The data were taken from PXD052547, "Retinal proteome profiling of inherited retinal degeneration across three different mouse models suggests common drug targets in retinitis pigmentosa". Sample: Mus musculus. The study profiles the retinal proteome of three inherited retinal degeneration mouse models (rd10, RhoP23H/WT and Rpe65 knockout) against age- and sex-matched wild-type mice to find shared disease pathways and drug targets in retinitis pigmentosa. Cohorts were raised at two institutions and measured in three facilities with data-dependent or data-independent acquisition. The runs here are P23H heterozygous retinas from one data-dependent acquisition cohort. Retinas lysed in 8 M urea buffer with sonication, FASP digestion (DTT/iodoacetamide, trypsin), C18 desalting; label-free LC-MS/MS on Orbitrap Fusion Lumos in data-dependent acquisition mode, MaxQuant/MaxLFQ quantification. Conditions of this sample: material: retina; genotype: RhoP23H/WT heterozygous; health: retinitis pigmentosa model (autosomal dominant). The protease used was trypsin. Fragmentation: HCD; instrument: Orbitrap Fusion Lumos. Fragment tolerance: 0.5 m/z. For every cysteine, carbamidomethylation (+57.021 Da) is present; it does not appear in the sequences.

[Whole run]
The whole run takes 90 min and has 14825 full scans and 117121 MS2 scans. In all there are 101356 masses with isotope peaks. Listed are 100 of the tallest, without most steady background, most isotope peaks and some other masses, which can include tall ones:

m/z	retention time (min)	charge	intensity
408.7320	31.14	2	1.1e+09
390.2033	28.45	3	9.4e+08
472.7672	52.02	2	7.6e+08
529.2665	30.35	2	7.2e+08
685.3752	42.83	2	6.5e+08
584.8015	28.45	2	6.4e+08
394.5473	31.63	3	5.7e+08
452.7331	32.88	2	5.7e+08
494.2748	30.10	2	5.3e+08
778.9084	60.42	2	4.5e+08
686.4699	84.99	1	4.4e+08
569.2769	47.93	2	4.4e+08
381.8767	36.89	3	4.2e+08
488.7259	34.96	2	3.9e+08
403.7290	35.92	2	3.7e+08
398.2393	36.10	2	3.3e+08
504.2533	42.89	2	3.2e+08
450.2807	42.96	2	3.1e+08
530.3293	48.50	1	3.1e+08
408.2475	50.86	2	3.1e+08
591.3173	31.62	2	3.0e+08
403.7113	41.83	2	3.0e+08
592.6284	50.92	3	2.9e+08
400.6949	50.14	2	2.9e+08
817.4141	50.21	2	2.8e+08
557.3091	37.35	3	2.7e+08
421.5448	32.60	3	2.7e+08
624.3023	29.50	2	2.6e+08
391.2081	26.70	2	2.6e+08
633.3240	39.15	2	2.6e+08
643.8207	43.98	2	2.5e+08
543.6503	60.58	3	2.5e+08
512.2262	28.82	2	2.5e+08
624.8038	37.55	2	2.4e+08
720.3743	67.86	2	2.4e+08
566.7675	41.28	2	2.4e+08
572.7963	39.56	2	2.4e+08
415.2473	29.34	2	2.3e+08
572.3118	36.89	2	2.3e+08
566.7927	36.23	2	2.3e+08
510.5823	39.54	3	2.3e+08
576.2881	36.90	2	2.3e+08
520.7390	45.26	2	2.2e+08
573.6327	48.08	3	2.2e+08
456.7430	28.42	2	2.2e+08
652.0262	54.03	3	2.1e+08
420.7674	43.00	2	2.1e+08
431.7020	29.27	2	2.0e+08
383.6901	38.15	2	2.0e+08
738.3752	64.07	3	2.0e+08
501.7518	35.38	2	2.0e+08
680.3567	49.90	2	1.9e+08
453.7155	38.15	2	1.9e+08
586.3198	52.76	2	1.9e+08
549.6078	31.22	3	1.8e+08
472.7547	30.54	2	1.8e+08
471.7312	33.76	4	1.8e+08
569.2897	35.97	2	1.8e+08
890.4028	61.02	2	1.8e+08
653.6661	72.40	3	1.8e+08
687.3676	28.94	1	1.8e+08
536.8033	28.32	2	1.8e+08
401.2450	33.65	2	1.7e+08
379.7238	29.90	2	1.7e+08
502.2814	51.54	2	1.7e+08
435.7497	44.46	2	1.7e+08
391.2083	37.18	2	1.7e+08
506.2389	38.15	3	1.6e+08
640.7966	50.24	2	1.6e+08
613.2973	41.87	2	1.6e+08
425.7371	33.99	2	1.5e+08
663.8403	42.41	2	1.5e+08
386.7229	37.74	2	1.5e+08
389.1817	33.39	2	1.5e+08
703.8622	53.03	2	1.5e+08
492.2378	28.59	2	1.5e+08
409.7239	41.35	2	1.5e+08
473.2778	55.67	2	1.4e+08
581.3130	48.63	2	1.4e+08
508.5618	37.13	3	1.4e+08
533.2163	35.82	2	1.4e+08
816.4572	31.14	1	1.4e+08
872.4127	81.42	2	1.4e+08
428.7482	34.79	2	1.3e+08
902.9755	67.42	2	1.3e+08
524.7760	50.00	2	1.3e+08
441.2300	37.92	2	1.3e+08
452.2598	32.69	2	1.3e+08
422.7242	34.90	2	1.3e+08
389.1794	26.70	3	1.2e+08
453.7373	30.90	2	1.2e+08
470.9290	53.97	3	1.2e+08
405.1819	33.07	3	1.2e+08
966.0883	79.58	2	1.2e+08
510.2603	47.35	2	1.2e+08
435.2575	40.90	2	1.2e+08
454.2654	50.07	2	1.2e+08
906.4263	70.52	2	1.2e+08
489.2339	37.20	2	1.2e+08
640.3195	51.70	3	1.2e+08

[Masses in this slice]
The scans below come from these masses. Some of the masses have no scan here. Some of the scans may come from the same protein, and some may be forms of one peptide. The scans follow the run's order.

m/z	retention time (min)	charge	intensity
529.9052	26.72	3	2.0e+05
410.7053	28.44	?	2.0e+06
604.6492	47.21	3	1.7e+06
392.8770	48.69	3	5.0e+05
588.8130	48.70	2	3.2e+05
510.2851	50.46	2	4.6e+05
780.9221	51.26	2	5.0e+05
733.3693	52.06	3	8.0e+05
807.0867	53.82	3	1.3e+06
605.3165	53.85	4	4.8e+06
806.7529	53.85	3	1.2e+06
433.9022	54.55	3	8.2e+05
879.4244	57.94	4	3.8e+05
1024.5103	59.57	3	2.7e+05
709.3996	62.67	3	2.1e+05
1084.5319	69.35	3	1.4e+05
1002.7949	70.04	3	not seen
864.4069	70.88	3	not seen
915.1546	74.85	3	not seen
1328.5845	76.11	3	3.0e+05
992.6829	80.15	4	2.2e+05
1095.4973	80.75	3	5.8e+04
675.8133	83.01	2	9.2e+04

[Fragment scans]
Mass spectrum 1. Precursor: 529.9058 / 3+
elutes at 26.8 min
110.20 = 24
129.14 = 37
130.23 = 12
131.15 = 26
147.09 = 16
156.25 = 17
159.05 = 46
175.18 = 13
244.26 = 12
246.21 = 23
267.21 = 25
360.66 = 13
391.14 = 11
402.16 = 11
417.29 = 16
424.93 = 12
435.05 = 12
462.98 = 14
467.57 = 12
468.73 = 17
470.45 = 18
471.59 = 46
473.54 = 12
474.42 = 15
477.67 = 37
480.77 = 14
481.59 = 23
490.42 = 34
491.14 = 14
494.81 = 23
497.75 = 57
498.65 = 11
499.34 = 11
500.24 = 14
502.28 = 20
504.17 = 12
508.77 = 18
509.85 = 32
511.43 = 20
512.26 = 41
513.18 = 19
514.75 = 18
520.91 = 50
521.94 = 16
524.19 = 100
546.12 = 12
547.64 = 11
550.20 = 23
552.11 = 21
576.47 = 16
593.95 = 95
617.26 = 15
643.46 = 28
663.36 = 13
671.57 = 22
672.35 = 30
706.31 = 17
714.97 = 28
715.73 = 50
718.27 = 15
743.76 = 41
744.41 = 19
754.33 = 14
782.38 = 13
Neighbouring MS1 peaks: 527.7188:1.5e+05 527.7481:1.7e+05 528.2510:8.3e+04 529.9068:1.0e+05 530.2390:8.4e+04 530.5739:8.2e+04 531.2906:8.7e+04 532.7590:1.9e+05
Peptide: TGSGVSTEDHAGNNNK
Chance of being right: 0.99
From: PNMA family member 8B (Pnma8b, G3X9N3)
Matched peaks: immonium H = 110.20 | y1-H2O = 129.14 | a2 or y2++ = 131.15 | y1 = 147.09 | b2 = 159.05 | b3 = 246.21 | b5 = 402.16 | parent-H2O+++ = 524.19 | y5 = 546.12 | y10++ or b12++ = 550.20 | y11++ = 593.95 | y6 = 617.26 | y12++ = 643.46 | y14++ = 715.73 | y15++ = 743.76 | y7 = 754.33

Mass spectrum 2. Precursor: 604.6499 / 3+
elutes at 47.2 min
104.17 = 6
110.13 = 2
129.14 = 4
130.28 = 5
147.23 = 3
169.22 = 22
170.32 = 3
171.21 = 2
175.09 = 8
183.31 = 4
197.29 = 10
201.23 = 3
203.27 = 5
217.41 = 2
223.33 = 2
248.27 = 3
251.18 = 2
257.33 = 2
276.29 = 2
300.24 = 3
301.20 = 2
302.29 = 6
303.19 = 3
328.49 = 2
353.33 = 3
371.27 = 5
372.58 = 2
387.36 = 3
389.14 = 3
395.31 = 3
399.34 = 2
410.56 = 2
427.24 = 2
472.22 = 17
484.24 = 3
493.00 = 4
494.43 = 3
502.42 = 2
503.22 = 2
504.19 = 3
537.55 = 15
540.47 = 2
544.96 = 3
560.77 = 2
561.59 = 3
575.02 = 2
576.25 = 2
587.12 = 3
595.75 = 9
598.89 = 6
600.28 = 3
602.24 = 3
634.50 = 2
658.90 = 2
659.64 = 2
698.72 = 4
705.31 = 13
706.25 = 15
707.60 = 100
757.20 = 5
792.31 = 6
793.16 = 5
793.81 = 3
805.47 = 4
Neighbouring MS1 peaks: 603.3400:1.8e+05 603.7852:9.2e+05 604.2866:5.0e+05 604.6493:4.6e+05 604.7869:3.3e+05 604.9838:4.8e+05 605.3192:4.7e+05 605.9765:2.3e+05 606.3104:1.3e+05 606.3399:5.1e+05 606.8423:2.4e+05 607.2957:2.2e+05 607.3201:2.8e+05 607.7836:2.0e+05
Peptide: MAPVPLDDSNRPASLTK
Chance of being right: 0.98
From: Bcl-2-associated transcription factor 1 (Bclaf1, Q8K019)
Matched peaks: y1-H2O = 129.14 | y1 = 147.23 | a2 = 175.09 | y2 = 248.27 | b3 = 300.24 | y13+++ = 472.22 | y15+++ = 537.55 | y10++ = 544.96 | y12++ = 658.90 | b7-H2O = 706.25 | y13++ = 707.60 | y15++ = 805.47

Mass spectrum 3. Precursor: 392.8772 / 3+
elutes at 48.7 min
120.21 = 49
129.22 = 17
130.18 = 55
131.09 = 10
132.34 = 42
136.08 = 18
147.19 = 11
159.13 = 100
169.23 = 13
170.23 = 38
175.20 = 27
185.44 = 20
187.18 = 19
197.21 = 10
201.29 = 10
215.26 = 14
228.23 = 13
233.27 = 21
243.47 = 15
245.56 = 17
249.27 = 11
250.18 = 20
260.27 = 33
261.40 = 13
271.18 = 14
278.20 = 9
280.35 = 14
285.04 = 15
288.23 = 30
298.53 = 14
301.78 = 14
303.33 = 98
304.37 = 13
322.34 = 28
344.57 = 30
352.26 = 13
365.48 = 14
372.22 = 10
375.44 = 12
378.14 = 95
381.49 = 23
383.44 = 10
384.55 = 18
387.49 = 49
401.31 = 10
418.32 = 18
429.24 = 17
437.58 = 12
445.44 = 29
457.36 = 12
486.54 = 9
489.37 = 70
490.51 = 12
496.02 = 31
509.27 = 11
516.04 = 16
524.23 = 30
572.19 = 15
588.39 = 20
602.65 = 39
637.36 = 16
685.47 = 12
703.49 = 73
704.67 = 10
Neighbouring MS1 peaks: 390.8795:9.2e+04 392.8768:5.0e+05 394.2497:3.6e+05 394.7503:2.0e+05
Peptide: WTWTIADKR
Chance of being right: 0.99
From: Very long chain fatty acid elongase 4 (Elovl4, Q9EQC4)
Matched peaks: immonium W = 159.13 | y1 = 175.20 | a2 = 260.27 | b2 or b4++ = 288.23 | y5++ = 301.78 | y2 = 303.33 | b5++ = 344.57 | y6++ = 352.26 | y3-NH3 = 401.31 | y3 = 418.32 | y7++ = 445.44 | y4 = 489.37 | y4 isotope = 490.51 | y8++ = 496.02 | y6 = 703.49 | y6 isotope = 704.67

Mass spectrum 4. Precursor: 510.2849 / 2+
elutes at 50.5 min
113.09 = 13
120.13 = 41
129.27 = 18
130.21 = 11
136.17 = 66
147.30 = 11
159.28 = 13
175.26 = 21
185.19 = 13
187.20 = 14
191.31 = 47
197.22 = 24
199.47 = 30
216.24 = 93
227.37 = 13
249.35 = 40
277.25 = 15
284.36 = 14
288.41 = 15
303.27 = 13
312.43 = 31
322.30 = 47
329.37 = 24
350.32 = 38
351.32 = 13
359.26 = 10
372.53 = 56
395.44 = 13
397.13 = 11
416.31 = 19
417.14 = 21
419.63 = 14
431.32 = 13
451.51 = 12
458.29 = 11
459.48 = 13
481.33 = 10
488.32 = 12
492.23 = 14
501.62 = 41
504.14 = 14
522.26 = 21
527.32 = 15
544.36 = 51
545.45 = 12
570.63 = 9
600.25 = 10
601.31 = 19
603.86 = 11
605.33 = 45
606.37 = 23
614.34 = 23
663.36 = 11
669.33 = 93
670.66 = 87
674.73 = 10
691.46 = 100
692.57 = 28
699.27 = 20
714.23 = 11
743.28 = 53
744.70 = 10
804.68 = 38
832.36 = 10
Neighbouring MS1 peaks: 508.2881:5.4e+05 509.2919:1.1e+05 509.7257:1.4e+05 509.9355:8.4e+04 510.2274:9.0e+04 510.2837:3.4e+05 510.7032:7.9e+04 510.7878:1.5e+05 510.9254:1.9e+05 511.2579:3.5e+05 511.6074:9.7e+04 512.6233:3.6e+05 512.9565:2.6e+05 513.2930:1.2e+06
Peptide: TNIFQIQR
Chance of being right: 0.98
From: E3 ubiquitin-protein ligase HUWE1 (Huwe1, Q7TMY8)
Matched peaks: immonium F = 120.13 | y1 = 175.26 | b2 = 216.24 | y2 = 303.27 | b3 = 329.37 | y3 = 416.31 | b4-H2O = 458.29 | parent-H2O++ = 501.62 | y4 = 544.36 | y4 isotope = 545.45 | y5 = 691.46 | y5 isotope = 692.57 | y6 = 804.68

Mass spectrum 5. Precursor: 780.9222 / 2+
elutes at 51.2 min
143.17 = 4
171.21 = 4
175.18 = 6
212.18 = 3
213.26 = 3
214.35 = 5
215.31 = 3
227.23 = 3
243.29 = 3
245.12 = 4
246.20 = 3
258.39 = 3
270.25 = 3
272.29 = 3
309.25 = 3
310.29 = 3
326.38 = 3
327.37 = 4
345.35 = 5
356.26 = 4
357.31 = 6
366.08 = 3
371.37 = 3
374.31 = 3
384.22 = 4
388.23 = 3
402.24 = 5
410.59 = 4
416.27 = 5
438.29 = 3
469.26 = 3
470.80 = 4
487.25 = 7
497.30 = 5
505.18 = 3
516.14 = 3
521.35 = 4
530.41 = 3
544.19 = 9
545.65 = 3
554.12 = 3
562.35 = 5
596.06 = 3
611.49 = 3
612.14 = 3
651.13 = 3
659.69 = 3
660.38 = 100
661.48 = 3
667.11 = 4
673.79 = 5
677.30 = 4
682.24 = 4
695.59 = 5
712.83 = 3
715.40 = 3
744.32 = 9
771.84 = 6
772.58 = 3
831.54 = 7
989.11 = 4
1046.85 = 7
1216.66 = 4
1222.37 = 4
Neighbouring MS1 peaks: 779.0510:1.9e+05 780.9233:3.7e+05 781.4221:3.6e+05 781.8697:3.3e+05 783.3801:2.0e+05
Peptide: LGSSGLGSASSIQAAVR
Chance of being right: 0.99
From: E3 ubiquitin-protein ligase HUWE1 (Huwe1, Q7TMY8)
Matched peaks: a2 = 143.17 | b2 = 171.21 | y1 = 175.18 | b3 = 258.39 | a5 = 374.31 | b5-H2O = 384.22 | b5 = 402.24 | y4 = 416.27 | a6 = 487.25 | b6-H2O = 497.30 | y5 = 544.19 | y7 = 744.32 | y8 = 831.54

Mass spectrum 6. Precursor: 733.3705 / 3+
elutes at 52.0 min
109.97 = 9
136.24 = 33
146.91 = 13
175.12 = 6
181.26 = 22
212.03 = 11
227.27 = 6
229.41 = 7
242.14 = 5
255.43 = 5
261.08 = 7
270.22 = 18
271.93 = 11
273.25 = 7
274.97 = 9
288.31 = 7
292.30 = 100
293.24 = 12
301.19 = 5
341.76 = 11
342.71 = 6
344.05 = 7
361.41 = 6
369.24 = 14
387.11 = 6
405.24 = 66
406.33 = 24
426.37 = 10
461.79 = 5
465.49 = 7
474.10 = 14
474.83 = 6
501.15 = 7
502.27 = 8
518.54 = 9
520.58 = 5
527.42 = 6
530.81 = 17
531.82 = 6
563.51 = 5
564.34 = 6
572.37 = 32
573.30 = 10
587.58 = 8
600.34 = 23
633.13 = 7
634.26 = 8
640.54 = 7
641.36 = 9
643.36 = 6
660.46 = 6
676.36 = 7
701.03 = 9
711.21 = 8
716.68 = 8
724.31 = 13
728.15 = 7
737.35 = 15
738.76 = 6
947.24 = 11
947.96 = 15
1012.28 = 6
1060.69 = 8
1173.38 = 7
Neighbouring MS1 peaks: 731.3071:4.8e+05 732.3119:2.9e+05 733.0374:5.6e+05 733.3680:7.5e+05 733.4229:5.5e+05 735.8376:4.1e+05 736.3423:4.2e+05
Peptide: SSLATMAHAQSLVEAQPNVDK isolated at M+1
Chance of being right: 0.90
From: 2-oxoglutarate dehydrogenase complex component E1 (Ogdh, Q60597)
Matched peaks: immonium H = 109.97 | y1 or a2 = 146.91 | b2 = 175.12 | y3++ = 181.26 | b3-H2O = 270.22 | b3 = 288.31 | y5 = 572.37 | a7 = 634.26 | y19++ = 1012.28

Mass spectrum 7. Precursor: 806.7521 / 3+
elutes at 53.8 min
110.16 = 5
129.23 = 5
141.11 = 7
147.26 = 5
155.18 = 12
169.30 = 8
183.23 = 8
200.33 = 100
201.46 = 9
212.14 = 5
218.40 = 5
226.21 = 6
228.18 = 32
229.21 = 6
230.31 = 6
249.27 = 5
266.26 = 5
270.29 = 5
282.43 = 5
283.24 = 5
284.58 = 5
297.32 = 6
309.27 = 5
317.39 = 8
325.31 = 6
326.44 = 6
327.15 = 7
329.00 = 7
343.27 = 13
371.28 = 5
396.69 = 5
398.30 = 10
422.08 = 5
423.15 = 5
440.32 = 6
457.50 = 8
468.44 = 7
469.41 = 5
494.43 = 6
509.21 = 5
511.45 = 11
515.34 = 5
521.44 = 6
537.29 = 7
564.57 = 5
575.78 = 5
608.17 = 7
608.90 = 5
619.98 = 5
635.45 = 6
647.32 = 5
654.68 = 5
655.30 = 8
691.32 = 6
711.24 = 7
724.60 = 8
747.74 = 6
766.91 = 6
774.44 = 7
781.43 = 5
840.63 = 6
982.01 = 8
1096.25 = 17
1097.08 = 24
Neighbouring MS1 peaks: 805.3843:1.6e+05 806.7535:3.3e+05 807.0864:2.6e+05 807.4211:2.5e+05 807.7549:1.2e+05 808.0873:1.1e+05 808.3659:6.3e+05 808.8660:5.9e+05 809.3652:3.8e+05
Peptide: NIDNPAIADIYTEHAHQVVVAK
Chance of being right: 0.99
From: WD repeat-containing protein 1 (Wdr1, O88342)
Matched peaks: immonium H = 110.16 | y1-H2O = 129.23 | y1 = 147.26 | a2 or y2-H2O = 200.33 | y2 = 218.40 | b2 = 228.18 | y3 = 317.39 | b3-H2O = 325.31 | b3 = 343.27 | y4-H2O = 398.30 | b4-NH3 = 440.32 | b4 = 457.50 | y5 = 515.34 | y18++ = 982.01 | y20++ = 1096.25

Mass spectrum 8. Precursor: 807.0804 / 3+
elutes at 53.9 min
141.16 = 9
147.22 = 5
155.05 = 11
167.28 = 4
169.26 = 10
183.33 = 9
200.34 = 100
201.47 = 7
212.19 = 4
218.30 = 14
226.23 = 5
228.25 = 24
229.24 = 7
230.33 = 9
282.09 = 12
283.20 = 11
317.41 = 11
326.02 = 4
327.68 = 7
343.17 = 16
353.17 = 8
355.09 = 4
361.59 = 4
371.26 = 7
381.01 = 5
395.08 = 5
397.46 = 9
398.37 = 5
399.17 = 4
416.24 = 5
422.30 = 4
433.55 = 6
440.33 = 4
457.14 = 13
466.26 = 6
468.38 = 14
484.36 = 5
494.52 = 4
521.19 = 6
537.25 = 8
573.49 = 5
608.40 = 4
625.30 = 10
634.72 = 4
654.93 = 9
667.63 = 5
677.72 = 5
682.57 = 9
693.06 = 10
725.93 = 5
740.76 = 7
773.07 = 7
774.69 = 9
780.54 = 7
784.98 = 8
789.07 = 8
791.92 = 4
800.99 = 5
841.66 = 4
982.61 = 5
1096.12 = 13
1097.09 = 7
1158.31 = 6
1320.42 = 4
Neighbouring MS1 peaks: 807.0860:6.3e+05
Peptide: NIDNPAIADIYTEHAHQVVVAK isolated at M+1
Chance of being right: 0.35
Also possible: NIDNPAIADIYTEHAHQ[Deamidated]VVVAK (0.05); something unlisted (0.60)
From: WD repeat-containing protein 1 (Wdr1, O88342), if the peptide is right
Matched peaks (top candidate): y1 = 147.22 | a2 or y2-H2O = 200.34 | y2 = 218.30 | b2 = 228.25 | y3 = 317.41 | b3 = 343.17 | y4 = 416.24 | b4-NH3 = 440.33 | b4 = 457.14 | b6-NH3 = 608.40 | b6 = 625.30 | y18+++ = 654.93 | y12-H2O++ = 682.57 | y19+++ = 693.06 | y7 = 780.54 | parent-H2O+++ = 800.99 | y20++ = 1096.12

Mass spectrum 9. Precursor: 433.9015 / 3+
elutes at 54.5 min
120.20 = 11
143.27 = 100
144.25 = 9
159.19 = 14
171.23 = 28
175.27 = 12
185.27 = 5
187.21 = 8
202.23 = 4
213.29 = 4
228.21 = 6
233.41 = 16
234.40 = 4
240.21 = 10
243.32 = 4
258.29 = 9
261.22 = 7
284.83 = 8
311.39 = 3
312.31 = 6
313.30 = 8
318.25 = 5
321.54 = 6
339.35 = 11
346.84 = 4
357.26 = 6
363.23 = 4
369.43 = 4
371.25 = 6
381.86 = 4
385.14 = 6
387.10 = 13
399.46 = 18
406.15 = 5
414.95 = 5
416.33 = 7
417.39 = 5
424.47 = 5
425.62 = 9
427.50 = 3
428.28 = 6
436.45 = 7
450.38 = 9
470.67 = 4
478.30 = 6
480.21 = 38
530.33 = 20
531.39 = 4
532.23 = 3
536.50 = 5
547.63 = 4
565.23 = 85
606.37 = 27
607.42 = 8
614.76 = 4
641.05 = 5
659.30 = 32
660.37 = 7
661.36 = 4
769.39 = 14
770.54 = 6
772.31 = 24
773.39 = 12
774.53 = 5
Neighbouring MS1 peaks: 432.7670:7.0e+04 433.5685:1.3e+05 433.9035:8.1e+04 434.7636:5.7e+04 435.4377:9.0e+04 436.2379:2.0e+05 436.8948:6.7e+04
Peptide: GLGISVLEMSHR isolated at M+1
Chance of being right: 0.90
Also possible: AVNWGIQAWVR (0.05)
More than one peptide fits the precursor and some of the fragments.
From: Phosphoserine aminotransferase (Psat1, Q99K85)
Matched peaks (top candidate): a2 = 143.27 | b2 = 171.23 | y1 = 175.27 | b3 = 228.21 | y6+++ = 258.29 | y2 = 312.31 | a4 = 313.30 | y6++ = 387.10 | y3 = 399.46 | b5 = 428.28 | y7++ = 436.45 | y8++ = 480.21 | y4 = 530.33 | y4 isotope = 531.39 | y9++ = 536.50 | y10++ = 565.23 | y5 = 659.30 | y5 isotope = 660.37 | b8 = 769.39 | b8 isotope = 770.54 | y6 = 772.31 | y6 isotope = 773.39

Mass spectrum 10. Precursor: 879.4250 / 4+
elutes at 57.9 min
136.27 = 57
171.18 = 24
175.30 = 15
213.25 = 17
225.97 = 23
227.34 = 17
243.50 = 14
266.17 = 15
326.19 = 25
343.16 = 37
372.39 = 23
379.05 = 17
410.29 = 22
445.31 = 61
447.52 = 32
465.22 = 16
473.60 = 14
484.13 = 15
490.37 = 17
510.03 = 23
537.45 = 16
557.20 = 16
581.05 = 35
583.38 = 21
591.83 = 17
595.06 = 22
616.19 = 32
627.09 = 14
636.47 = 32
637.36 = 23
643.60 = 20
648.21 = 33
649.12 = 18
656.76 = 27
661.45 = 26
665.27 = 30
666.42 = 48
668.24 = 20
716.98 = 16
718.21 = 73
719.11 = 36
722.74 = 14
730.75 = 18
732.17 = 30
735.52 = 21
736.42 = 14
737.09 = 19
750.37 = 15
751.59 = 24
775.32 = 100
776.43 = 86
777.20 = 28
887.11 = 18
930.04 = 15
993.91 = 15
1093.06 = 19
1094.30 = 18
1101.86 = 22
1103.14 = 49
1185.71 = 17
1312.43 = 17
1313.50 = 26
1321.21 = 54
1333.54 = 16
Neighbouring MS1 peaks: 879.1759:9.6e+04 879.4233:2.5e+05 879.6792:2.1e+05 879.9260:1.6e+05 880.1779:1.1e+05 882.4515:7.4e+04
Peptide: KCFSIDNPGYEPEVVAVHPGGDTVAVGGTDGNVR isolated at M+1
Chance of being right: 0.65
Also possible: KCFSIDN[Deamidated]PGYEPEVVAVHPGGDTVAVGGTDGNVR (0.15); something unlisted (0.20)
The 1 Da shift has two readings: isotope or deamidation.
From: WD repeat-containing protein 1 (Wdr1, O88342)
Matched peaks (top candidate): immonium Y = 136.27 | y1 = 175.30 | y4 = 445.31 | y10++ = 473.60 | b10++ = 591.83 | y20+++ = 627.09 | b5 = 636.47 | b11++ = 656.76 | y6 = 661.45 | y7 = 718.21 | y7 isotope = 719.11 | b6 = 751.59 | y8 = 775.32

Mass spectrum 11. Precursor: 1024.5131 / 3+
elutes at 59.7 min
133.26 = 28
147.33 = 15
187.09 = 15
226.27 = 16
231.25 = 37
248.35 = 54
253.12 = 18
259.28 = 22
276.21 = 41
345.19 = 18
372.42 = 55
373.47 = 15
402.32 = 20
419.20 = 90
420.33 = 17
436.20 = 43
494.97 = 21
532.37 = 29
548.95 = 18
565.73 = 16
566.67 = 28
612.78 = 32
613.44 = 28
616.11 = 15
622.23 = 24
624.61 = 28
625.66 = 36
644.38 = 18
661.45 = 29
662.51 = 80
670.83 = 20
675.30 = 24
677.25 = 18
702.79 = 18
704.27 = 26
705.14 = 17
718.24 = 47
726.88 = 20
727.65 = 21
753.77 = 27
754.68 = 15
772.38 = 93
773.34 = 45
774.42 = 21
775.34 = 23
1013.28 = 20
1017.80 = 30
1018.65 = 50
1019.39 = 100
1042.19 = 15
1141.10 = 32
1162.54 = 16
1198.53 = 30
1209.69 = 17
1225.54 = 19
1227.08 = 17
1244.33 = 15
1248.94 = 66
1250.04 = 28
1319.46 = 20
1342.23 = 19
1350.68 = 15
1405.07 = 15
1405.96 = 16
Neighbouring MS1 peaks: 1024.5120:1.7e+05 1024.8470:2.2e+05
Peptide: QFCLQNAQHDPLLTGVSSSTNPFRPQK isolated at M+1
Chance of being right: 0.45
Also possible: QFCLQNAQ[Deamidated]HDPLLTGVSSSTNPFRPQK (0.20); QFCLQNAQHDPLLTGVSSSTN[Deamidated]PFRPQK (0.10); QFCLQN[Deamidated]AQHDPLLTGVSSSTNPFRPQK (0.05); something unlisted (0.20)
From: Guanine nucleotide-binding protein G(I)/G(S)/G(O) subunit gamma-5 (Gng5, Q80SZ7)
Matched peaks (top candidate): y1 = 147.33 | a2 = 248.35 | b2 = 276.21 | y3 = 372.42 | y3 isotope = 373.47 | b3-NH3 = 419.20 | b3-NH3 isotope = 420.33 | b3 = 436.20 | b4-NH3 = 532.37 | b10++ = 622.23 | y5 = 675.30 | b5 = 677.25 | y13++ = 702.79 | b12++ = 726.88 | y14++ = 753.77 | y6 = 772.38 | y6 isotope = 773.34 | parent-H2O+++ = 1018.65 | b22++ = 1198.53 | b10-NH3 = 1225.54 | y11 = 1248.94 | y11 isotope = 1250.04

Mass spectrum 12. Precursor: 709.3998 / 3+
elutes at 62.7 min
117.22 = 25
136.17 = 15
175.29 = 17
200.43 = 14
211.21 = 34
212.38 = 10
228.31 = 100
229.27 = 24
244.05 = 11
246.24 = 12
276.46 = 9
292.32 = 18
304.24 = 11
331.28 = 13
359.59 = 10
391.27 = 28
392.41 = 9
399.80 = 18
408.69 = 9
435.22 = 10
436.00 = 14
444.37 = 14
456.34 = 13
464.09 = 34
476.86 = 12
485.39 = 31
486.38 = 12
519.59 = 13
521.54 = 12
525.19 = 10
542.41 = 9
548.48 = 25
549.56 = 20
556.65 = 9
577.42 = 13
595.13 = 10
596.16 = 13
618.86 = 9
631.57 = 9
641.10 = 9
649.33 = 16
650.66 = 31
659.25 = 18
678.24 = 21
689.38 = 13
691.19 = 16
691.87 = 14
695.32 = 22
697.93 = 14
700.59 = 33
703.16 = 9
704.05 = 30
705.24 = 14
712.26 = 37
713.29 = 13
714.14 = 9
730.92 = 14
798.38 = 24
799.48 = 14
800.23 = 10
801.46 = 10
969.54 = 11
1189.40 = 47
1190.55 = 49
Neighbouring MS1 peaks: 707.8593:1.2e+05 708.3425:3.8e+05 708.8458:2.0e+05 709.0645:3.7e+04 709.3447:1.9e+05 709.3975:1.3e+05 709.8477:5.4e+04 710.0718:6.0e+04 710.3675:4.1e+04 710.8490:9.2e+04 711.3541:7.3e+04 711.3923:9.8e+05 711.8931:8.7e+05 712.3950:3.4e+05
Peptide: unknown

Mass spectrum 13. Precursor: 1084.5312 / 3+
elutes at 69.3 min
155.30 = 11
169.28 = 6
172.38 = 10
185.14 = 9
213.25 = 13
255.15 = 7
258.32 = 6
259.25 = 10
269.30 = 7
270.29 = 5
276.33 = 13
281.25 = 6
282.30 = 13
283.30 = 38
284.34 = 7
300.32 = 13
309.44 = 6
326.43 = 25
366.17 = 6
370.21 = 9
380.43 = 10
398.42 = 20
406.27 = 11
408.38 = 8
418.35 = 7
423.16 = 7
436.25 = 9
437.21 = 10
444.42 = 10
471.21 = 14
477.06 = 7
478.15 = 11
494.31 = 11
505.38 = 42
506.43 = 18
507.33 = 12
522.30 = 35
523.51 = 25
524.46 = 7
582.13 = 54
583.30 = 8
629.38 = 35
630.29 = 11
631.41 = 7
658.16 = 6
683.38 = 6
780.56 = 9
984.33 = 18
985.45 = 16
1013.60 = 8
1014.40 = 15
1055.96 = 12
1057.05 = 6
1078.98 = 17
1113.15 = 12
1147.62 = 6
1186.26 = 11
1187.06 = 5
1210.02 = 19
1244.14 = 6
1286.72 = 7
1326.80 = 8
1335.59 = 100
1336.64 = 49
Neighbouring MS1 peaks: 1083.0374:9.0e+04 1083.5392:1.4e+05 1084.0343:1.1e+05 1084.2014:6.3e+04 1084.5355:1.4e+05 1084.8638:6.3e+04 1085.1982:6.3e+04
Peptide: DPSPGQPSNFIVPFQEQAWQRPDGQPATR isolated at M+1
Chance of being right: 0.85
Also possible: something unlisted (0.15)
From: Basement membrane-specific heparan sulfate proteoglycan core protein (Hspg2, Q05793)
Matched peaks: a2 = 185.14 | b2 = 213.25 | y2-H2O = 258.32 | y2-NH3 = 259.25 | y2 = 276.33 | b3-H2O = 282.30 | b3 = 300.32 | b5-H2O = 436.25 | y4 = 444.42 | b6 = 582.13 | b6 isotope = 583.30 | y6 = 629.38 | y6 isotope = 630.29 | y27+++ = 1013.60 | y18++ = 1055.96 | y20++ = 1186.26 | y22++ = 1286.72 | y23++ = 1335.59

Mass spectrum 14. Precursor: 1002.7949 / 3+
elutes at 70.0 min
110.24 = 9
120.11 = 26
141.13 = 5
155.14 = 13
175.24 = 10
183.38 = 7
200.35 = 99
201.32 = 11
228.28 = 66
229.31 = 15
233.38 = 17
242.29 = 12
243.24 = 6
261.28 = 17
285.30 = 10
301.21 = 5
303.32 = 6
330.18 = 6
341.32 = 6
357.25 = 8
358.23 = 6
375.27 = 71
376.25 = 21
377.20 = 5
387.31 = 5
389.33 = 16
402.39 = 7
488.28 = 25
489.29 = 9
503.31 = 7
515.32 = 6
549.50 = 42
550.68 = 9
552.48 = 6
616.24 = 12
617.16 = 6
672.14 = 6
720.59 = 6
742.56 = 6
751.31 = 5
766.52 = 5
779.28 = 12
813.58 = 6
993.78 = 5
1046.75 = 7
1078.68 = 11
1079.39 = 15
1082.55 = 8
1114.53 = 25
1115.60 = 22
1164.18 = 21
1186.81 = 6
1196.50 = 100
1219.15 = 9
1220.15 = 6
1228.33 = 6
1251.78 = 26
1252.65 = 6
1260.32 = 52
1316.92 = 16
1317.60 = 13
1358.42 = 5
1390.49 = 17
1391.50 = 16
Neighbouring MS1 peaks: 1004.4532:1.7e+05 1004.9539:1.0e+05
Peptide: no reliable match

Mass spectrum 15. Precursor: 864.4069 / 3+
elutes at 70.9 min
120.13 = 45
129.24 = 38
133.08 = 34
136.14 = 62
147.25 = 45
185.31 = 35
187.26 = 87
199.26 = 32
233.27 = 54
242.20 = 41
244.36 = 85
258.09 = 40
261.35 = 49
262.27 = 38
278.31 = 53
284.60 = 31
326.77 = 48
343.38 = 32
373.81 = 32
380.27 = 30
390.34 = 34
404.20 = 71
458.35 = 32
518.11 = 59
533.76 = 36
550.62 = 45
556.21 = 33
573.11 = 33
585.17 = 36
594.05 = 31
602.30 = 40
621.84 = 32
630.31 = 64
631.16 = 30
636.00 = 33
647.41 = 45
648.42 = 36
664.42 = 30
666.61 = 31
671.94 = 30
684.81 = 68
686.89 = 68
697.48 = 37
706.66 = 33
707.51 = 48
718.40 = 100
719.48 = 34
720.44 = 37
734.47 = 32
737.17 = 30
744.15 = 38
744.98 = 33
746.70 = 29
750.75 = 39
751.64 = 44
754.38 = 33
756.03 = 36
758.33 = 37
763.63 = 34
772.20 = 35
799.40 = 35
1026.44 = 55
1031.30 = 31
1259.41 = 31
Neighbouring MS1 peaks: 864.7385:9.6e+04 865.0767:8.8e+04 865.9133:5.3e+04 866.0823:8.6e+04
Peptide: KAEEDGNLLECISTLAEAENCPK
Chance of being right: 0.99
From: PNMA family member 8B (Pnma8b, G3X9N3)
Matched peaks: y1 = 147.25 | y2 = 244.36 | y3 = 404.20 | b4 = 458.35 | y4 = 518.11 | b10++ = 550.62 | b6 or b11++ = 630.31 | y5 = 647.41 | b12++ = 686.89 | y6 = 718.40 | y6 isotope = 719.48 | y13++ = 746.70 | y9 = 1031.30

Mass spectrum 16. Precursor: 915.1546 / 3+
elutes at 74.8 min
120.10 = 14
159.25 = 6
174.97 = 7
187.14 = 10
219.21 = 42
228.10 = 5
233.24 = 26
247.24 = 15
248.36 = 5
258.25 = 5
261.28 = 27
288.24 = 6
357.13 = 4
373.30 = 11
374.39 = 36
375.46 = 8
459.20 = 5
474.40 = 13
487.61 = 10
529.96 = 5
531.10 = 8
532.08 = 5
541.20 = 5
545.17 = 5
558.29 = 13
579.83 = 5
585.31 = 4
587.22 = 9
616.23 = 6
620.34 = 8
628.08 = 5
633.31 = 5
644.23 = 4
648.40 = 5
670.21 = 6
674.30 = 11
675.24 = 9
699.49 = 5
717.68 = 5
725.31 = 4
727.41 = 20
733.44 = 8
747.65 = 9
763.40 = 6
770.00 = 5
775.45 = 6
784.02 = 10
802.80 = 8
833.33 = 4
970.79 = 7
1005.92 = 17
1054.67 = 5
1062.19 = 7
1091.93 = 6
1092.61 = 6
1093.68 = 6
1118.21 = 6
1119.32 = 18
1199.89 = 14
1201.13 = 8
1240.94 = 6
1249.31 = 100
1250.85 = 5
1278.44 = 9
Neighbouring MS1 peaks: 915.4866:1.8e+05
Peptide: FVPYLIAGIQHGCQDIGAQSLSVLR isolated at M+1
Chance of being right: 0.75
Also possible: FVPYLIAGIQHGCQ[Deamidated]DIGAQSLSVLR (0.10); FVPYLIAGIQ[Deamidated]HGCQDIGAQSLSVLR (0.05); something unlisted (0.10)
From: Inosine-5'-monophosphate dehydrogenase 1 (Impdh1, P50096)
Matched peaks (top candidate): immonium F = 120.10 | a2 = 219.21 | b2 = 247.24 | y2 = 288.24 | y4 = 474.40 | y5 = 587.22 | y12++ = 644.23 | y6 = 674.30 | b6 = 733.44 | b14-H2O++ = 784.02 | y7 = 802.80 | y19++ = 1005.92 | y20++ = 1062.19

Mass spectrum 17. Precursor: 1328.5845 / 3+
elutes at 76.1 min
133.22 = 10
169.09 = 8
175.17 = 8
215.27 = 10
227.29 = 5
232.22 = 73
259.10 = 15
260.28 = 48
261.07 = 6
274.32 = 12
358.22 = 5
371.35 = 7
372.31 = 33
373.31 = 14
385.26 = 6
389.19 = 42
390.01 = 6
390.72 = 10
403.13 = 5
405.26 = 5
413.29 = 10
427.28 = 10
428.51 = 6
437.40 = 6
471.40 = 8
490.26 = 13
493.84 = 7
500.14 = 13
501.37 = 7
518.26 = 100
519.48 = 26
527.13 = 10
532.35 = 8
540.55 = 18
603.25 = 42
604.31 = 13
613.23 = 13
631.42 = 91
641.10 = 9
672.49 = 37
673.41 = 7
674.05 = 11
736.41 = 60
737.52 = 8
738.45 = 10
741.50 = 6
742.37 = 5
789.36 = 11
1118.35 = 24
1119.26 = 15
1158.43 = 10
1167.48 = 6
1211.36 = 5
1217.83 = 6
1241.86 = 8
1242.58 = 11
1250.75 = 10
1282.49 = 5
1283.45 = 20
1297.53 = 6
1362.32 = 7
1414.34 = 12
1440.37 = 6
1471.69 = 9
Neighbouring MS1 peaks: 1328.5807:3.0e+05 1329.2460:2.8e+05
Peptide: CVEELPEWNFDGSSTFQSEGSNSNMYLHPVAM[Oxidation]FR isolated at M+2
Chance of being right: 0.55
Also possible: CVEELPEWN[Deamidated]FDGSSTFQSEGSNSNMYLHPVAM[Oxidation]FR isolated at M+1 (0.10); CVEELPEWNFDGSSTFQSEGSNSDMYLHPVAM[Oxidation]FR isolated at M+1 (0.10); CVEELPEWNFDGSSTFQSEGSN[Deamidated]SNMYLHPVAM[Oxidation]FR isolated at M+1 (0.05); something unlisted (0.20)
From: a variant or close relative of Glutamine synthetase (Glul, P15105), if the peptide is right
Matched peaks (top candidate): a1 = 133.22 | y1 = 175.17 | a2 = 232.22 | b2 = 260.28 | b3-H2O = 371.35 | b3 = 389.19 | b3 isotope = 390.01 | y7++ = 437.40 | a4 = 490.26 | y8++ = 493.84 | b4-H2O = 500.14 | b4 = 518.26 | y4 = 540.55 | b5-H2O = 613.23 | b5 = 631.42 | y10++ = 641.10 | y6 = 736.41 | y6 isotope = 737.52 | y12++ = 741.50 | y32+++ = 1241.86 | y23++ = 1282.49

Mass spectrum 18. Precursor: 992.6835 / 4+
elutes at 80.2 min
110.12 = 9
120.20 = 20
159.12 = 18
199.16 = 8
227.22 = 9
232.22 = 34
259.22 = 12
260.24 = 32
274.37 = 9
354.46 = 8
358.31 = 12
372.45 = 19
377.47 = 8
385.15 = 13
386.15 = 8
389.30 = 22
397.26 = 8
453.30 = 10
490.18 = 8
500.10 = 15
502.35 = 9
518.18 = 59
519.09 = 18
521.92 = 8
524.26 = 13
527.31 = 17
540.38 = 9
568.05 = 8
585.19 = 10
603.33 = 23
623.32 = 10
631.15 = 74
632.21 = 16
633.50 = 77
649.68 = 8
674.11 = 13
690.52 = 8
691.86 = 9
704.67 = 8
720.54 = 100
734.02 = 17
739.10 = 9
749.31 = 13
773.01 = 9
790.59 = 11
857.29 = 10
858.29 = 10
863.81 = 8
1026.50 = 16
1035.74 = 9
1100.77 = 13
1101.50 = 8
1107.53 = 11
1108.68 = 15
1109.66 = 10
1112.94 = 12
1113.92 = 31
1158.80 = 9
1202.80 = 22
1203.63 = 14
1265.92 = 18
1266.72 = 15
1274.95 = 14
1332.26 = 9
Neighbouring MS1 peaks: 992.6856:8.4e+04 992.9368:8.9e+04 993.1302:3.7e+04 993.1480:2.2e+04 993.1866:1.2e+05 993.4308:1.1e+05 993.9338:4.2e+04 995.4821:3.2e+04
Peptide: CVEELPEWNFDGSSTFQSEGSNSDMYLHPVAMFR isolated at M+1
Chance of being right: 0.65
Also possible: CVEELPEWNFDGSSTFQSEGSN[Deamidated]SDMYLHPVAMFR (0.05); something unlisted (0.30)
From: Glutamine synthetase (Glul, P15105), if the peptide is right
Matched peaks (top candidate): immonium H = 110.12 | immonium F = 120.20 | immonium W = 159.12 | y3++ = 227.22 | a2 = 232.22 | b2 = 260.24 | b3 = 389.30 | y3 = 453.30 | a4 = 490.18 | b4 = 518.18 | b4 isotope = 519.09 | y4 = 524.26 | a5 = 603.33 | y5 = 623.32 | b5 = 631.15 | b5 isotope = 632.21 | y11++ or y18+++ = 690.52 | y6 = 720.54 | b7 or y7 = 857.29 | y19++ = 1108.68 | y29+++ or b19-H2O++ = 1112.94 | y21++ = 1202.80 | y23++ = 1274.95 | y24++ = 1332.26

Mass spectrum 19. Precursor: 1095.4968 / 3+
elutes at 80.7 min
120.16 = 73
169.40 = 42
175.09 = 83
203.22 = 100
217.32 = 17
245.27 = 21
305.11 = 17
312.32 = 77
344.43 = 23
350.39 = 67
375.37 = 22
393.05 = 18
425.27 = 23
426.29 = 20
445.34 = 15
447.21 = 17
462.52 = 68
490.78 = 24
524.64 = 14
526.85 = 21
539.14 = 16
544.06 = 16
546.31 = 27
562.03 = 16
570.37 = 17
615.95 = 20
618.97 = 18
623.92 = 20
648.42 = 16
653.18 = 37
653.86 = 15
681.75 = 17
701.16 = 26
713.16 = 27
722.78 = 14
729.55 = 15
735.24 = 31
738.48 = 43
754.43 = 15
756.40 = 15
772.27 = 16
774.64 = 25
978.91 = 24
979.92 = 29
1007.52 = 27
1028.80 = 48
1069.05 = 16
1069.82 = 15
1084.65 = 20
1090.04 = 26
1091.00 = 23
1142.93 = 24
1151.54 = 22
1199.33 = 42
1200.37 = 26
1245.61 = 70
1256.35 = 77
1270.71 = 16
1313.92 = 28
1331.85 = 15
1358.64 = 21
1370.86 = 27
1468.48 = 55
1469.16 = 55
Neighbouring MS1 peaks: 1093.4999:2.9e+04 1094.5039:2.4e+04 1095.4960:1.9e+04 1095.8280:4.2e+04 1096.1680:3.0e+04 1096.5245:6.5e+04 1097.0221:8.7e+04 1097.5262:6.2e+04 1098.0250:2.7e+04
Peptide: MAFPVDLLDNCTHEELENSSEDYLSSLR
Chance of being right: 0.99
From: Soluble lamin-associated protein of 75 kDa (Fam169a, Q5XG69)
Matched peaks: immonium F = 120.16 | y1 or a2 = 175.09 | b2 = 203.22 | b3 = 350.39 | y3 = 375.37 | y4-NH3 = 445.34 | b4 = 447.21 | y4 = 462.52 | b5 = 546.31 | y6 = 738.48 | b7 = 774.64 | y20++ = 1199.33 | y21++ = 1256.35 | y11 = 1270.71 | y25++ = 1468.48

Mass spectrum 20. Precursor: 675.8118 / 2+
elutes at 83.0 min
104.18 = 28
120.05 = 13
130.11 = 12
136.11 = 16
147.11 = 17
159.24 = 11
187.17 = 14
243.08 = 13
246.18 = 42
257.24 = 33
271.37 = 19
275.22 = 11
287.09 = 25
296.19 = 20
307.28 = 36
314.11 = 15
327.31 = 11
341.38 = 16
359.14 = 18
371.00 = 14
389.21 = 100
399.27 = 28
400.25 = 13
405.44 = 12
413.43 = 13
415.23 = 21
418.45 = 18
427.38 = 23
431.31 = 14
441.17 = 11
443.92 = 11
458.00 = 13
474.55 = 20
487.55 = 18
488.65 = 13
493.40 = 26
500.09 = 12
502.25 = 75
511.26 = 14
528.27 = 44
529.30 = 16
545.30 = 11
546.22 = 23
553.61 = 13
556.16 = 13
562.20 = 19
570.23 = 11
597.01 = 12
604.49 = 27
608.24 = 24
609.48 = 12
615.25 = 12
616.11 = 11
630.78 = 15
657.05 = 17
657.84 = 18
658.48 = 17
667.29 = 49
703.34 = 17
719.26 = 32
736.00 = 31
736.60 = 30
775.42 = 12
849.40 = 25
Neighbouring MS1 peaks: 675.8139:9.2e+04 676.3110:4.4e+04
Peptide: [Acetyl]-TMNLLQDWCK
Chance of being right: 0.99
From: PNMA family member 8B (Pnma8b, G3X9N3)
Matched peaks: immonium M = 104.18 | y1-NH3 = 130.11 | y1 = 147.11 | immonium W = 159.24 | b2-H2O = 257.24 | b2 = 275.22 | y2 = 307.28 | b3 = 389.21 | y3 = 493.40 | b4 = 502.25 | y9++ = 604.49 | y4 = 608.24 | b5 = 615.25 | y5 = 736.00 | y6 = 849.40

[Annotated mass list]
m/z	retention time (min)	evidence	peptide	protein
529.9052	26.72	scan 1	TGSGVSTEDHAGNNNK	Pnma8b
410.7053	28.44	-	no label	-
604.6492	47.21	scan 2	MAPVPLDDSNRPASLTK	Bclaf1
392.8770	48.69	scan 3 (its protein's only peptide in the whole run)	WTWTIADKR	Elovl4 (rests on one peptide)
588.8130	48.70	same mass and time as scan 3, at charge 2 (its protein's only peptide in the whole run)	WTWTIADKR	Elovl4 (rests on one peptide)
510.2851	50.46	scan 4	TNIFQIQR	Huwe1
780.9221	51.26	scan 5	LGSSGLGSASSIQAAVR	Huwe1
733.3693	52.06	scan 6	SSLATMAHAQSLVEAQPNVDK isolated at M+1	Ogdh
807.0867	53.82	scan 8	NIDNPAIADIYTEHAHQVVVAK isolated at M+1 (only a guess)	Wdr1, if the peptide is right
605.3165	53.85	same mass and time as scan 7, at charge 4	NIDNPAIADIYTEHAHQVVVAK	Wdr1
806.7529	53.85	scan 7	NIDNPAIADIYTEHAHQVVVAK	Wdr1
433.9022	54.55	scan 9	GLGISVLEMSHR isolated at M+1	Psat1
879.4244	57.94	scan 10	KCFSIDNPGYEPEVVAVHPGGDTVAVGGTDGNVR isolated at M+1 (uncertain)	Wdr1
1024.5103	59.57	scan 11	QFCLQNAQHDPLLTGVSSSTNPFRPQK isolated at M+1 (modification uncertain)	Gng5
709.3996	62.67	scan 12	no label	-
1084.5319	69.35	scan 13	DPSPGQPSNFIVPFQEQAWQRPDGQPATR isolated at M+1	Hspg2
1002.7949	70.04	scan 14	no label	-
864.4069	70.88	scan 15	KAEEDGNLLECISTLAEAENCPK	Pnma8b
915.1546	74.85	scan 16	FVPYLIAGIQHGCQDIGAQSLSVLR isolated at M+1 (modification uncertain)	Impdh1
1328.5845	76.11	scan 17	CVEELPEWNFDGSSTFQSEGSNSNMYLHPVAM[Oxidation]FR isolated at M+2 (uncertain)	a variant or close relative of Glul, if the peptide is right
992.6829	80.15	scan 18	CVEELPEWNFDGSSTFQSEGSNSDMYLHPVAMFR isolated at M+1 (uncertain)	Glul, if the peptide is right
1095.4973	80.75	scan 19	MAFPVDLLDNCTHEELENSSEDYLSSLR	Fam169a
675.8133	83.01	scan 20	[Acetyl]-TMNLLQDWCK	Pnma8b

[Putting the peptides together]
- Scans 1, 15 and 20: 3 peptides of PNMA family member 8B (Pnma8b, G3X9N3). These scans cover residues 2-11, 423-445 and 602-617 of its 661 residues.
- Scans 4 and 5: 2 peptides of E3 ubiquitin-protein ligase HUWE1 (Huwe1, Q7TMY8). These scans cover residues 3298-3305 and 3751-3767 of its 4377 residues.
- Scans 7 and 10: 2 peptides of WD repeat-containing protein 1 (Wdr1, O88342). These scans cover residues 44-65 and 437-470 of its 606 residues. Scan 8 may belong here too.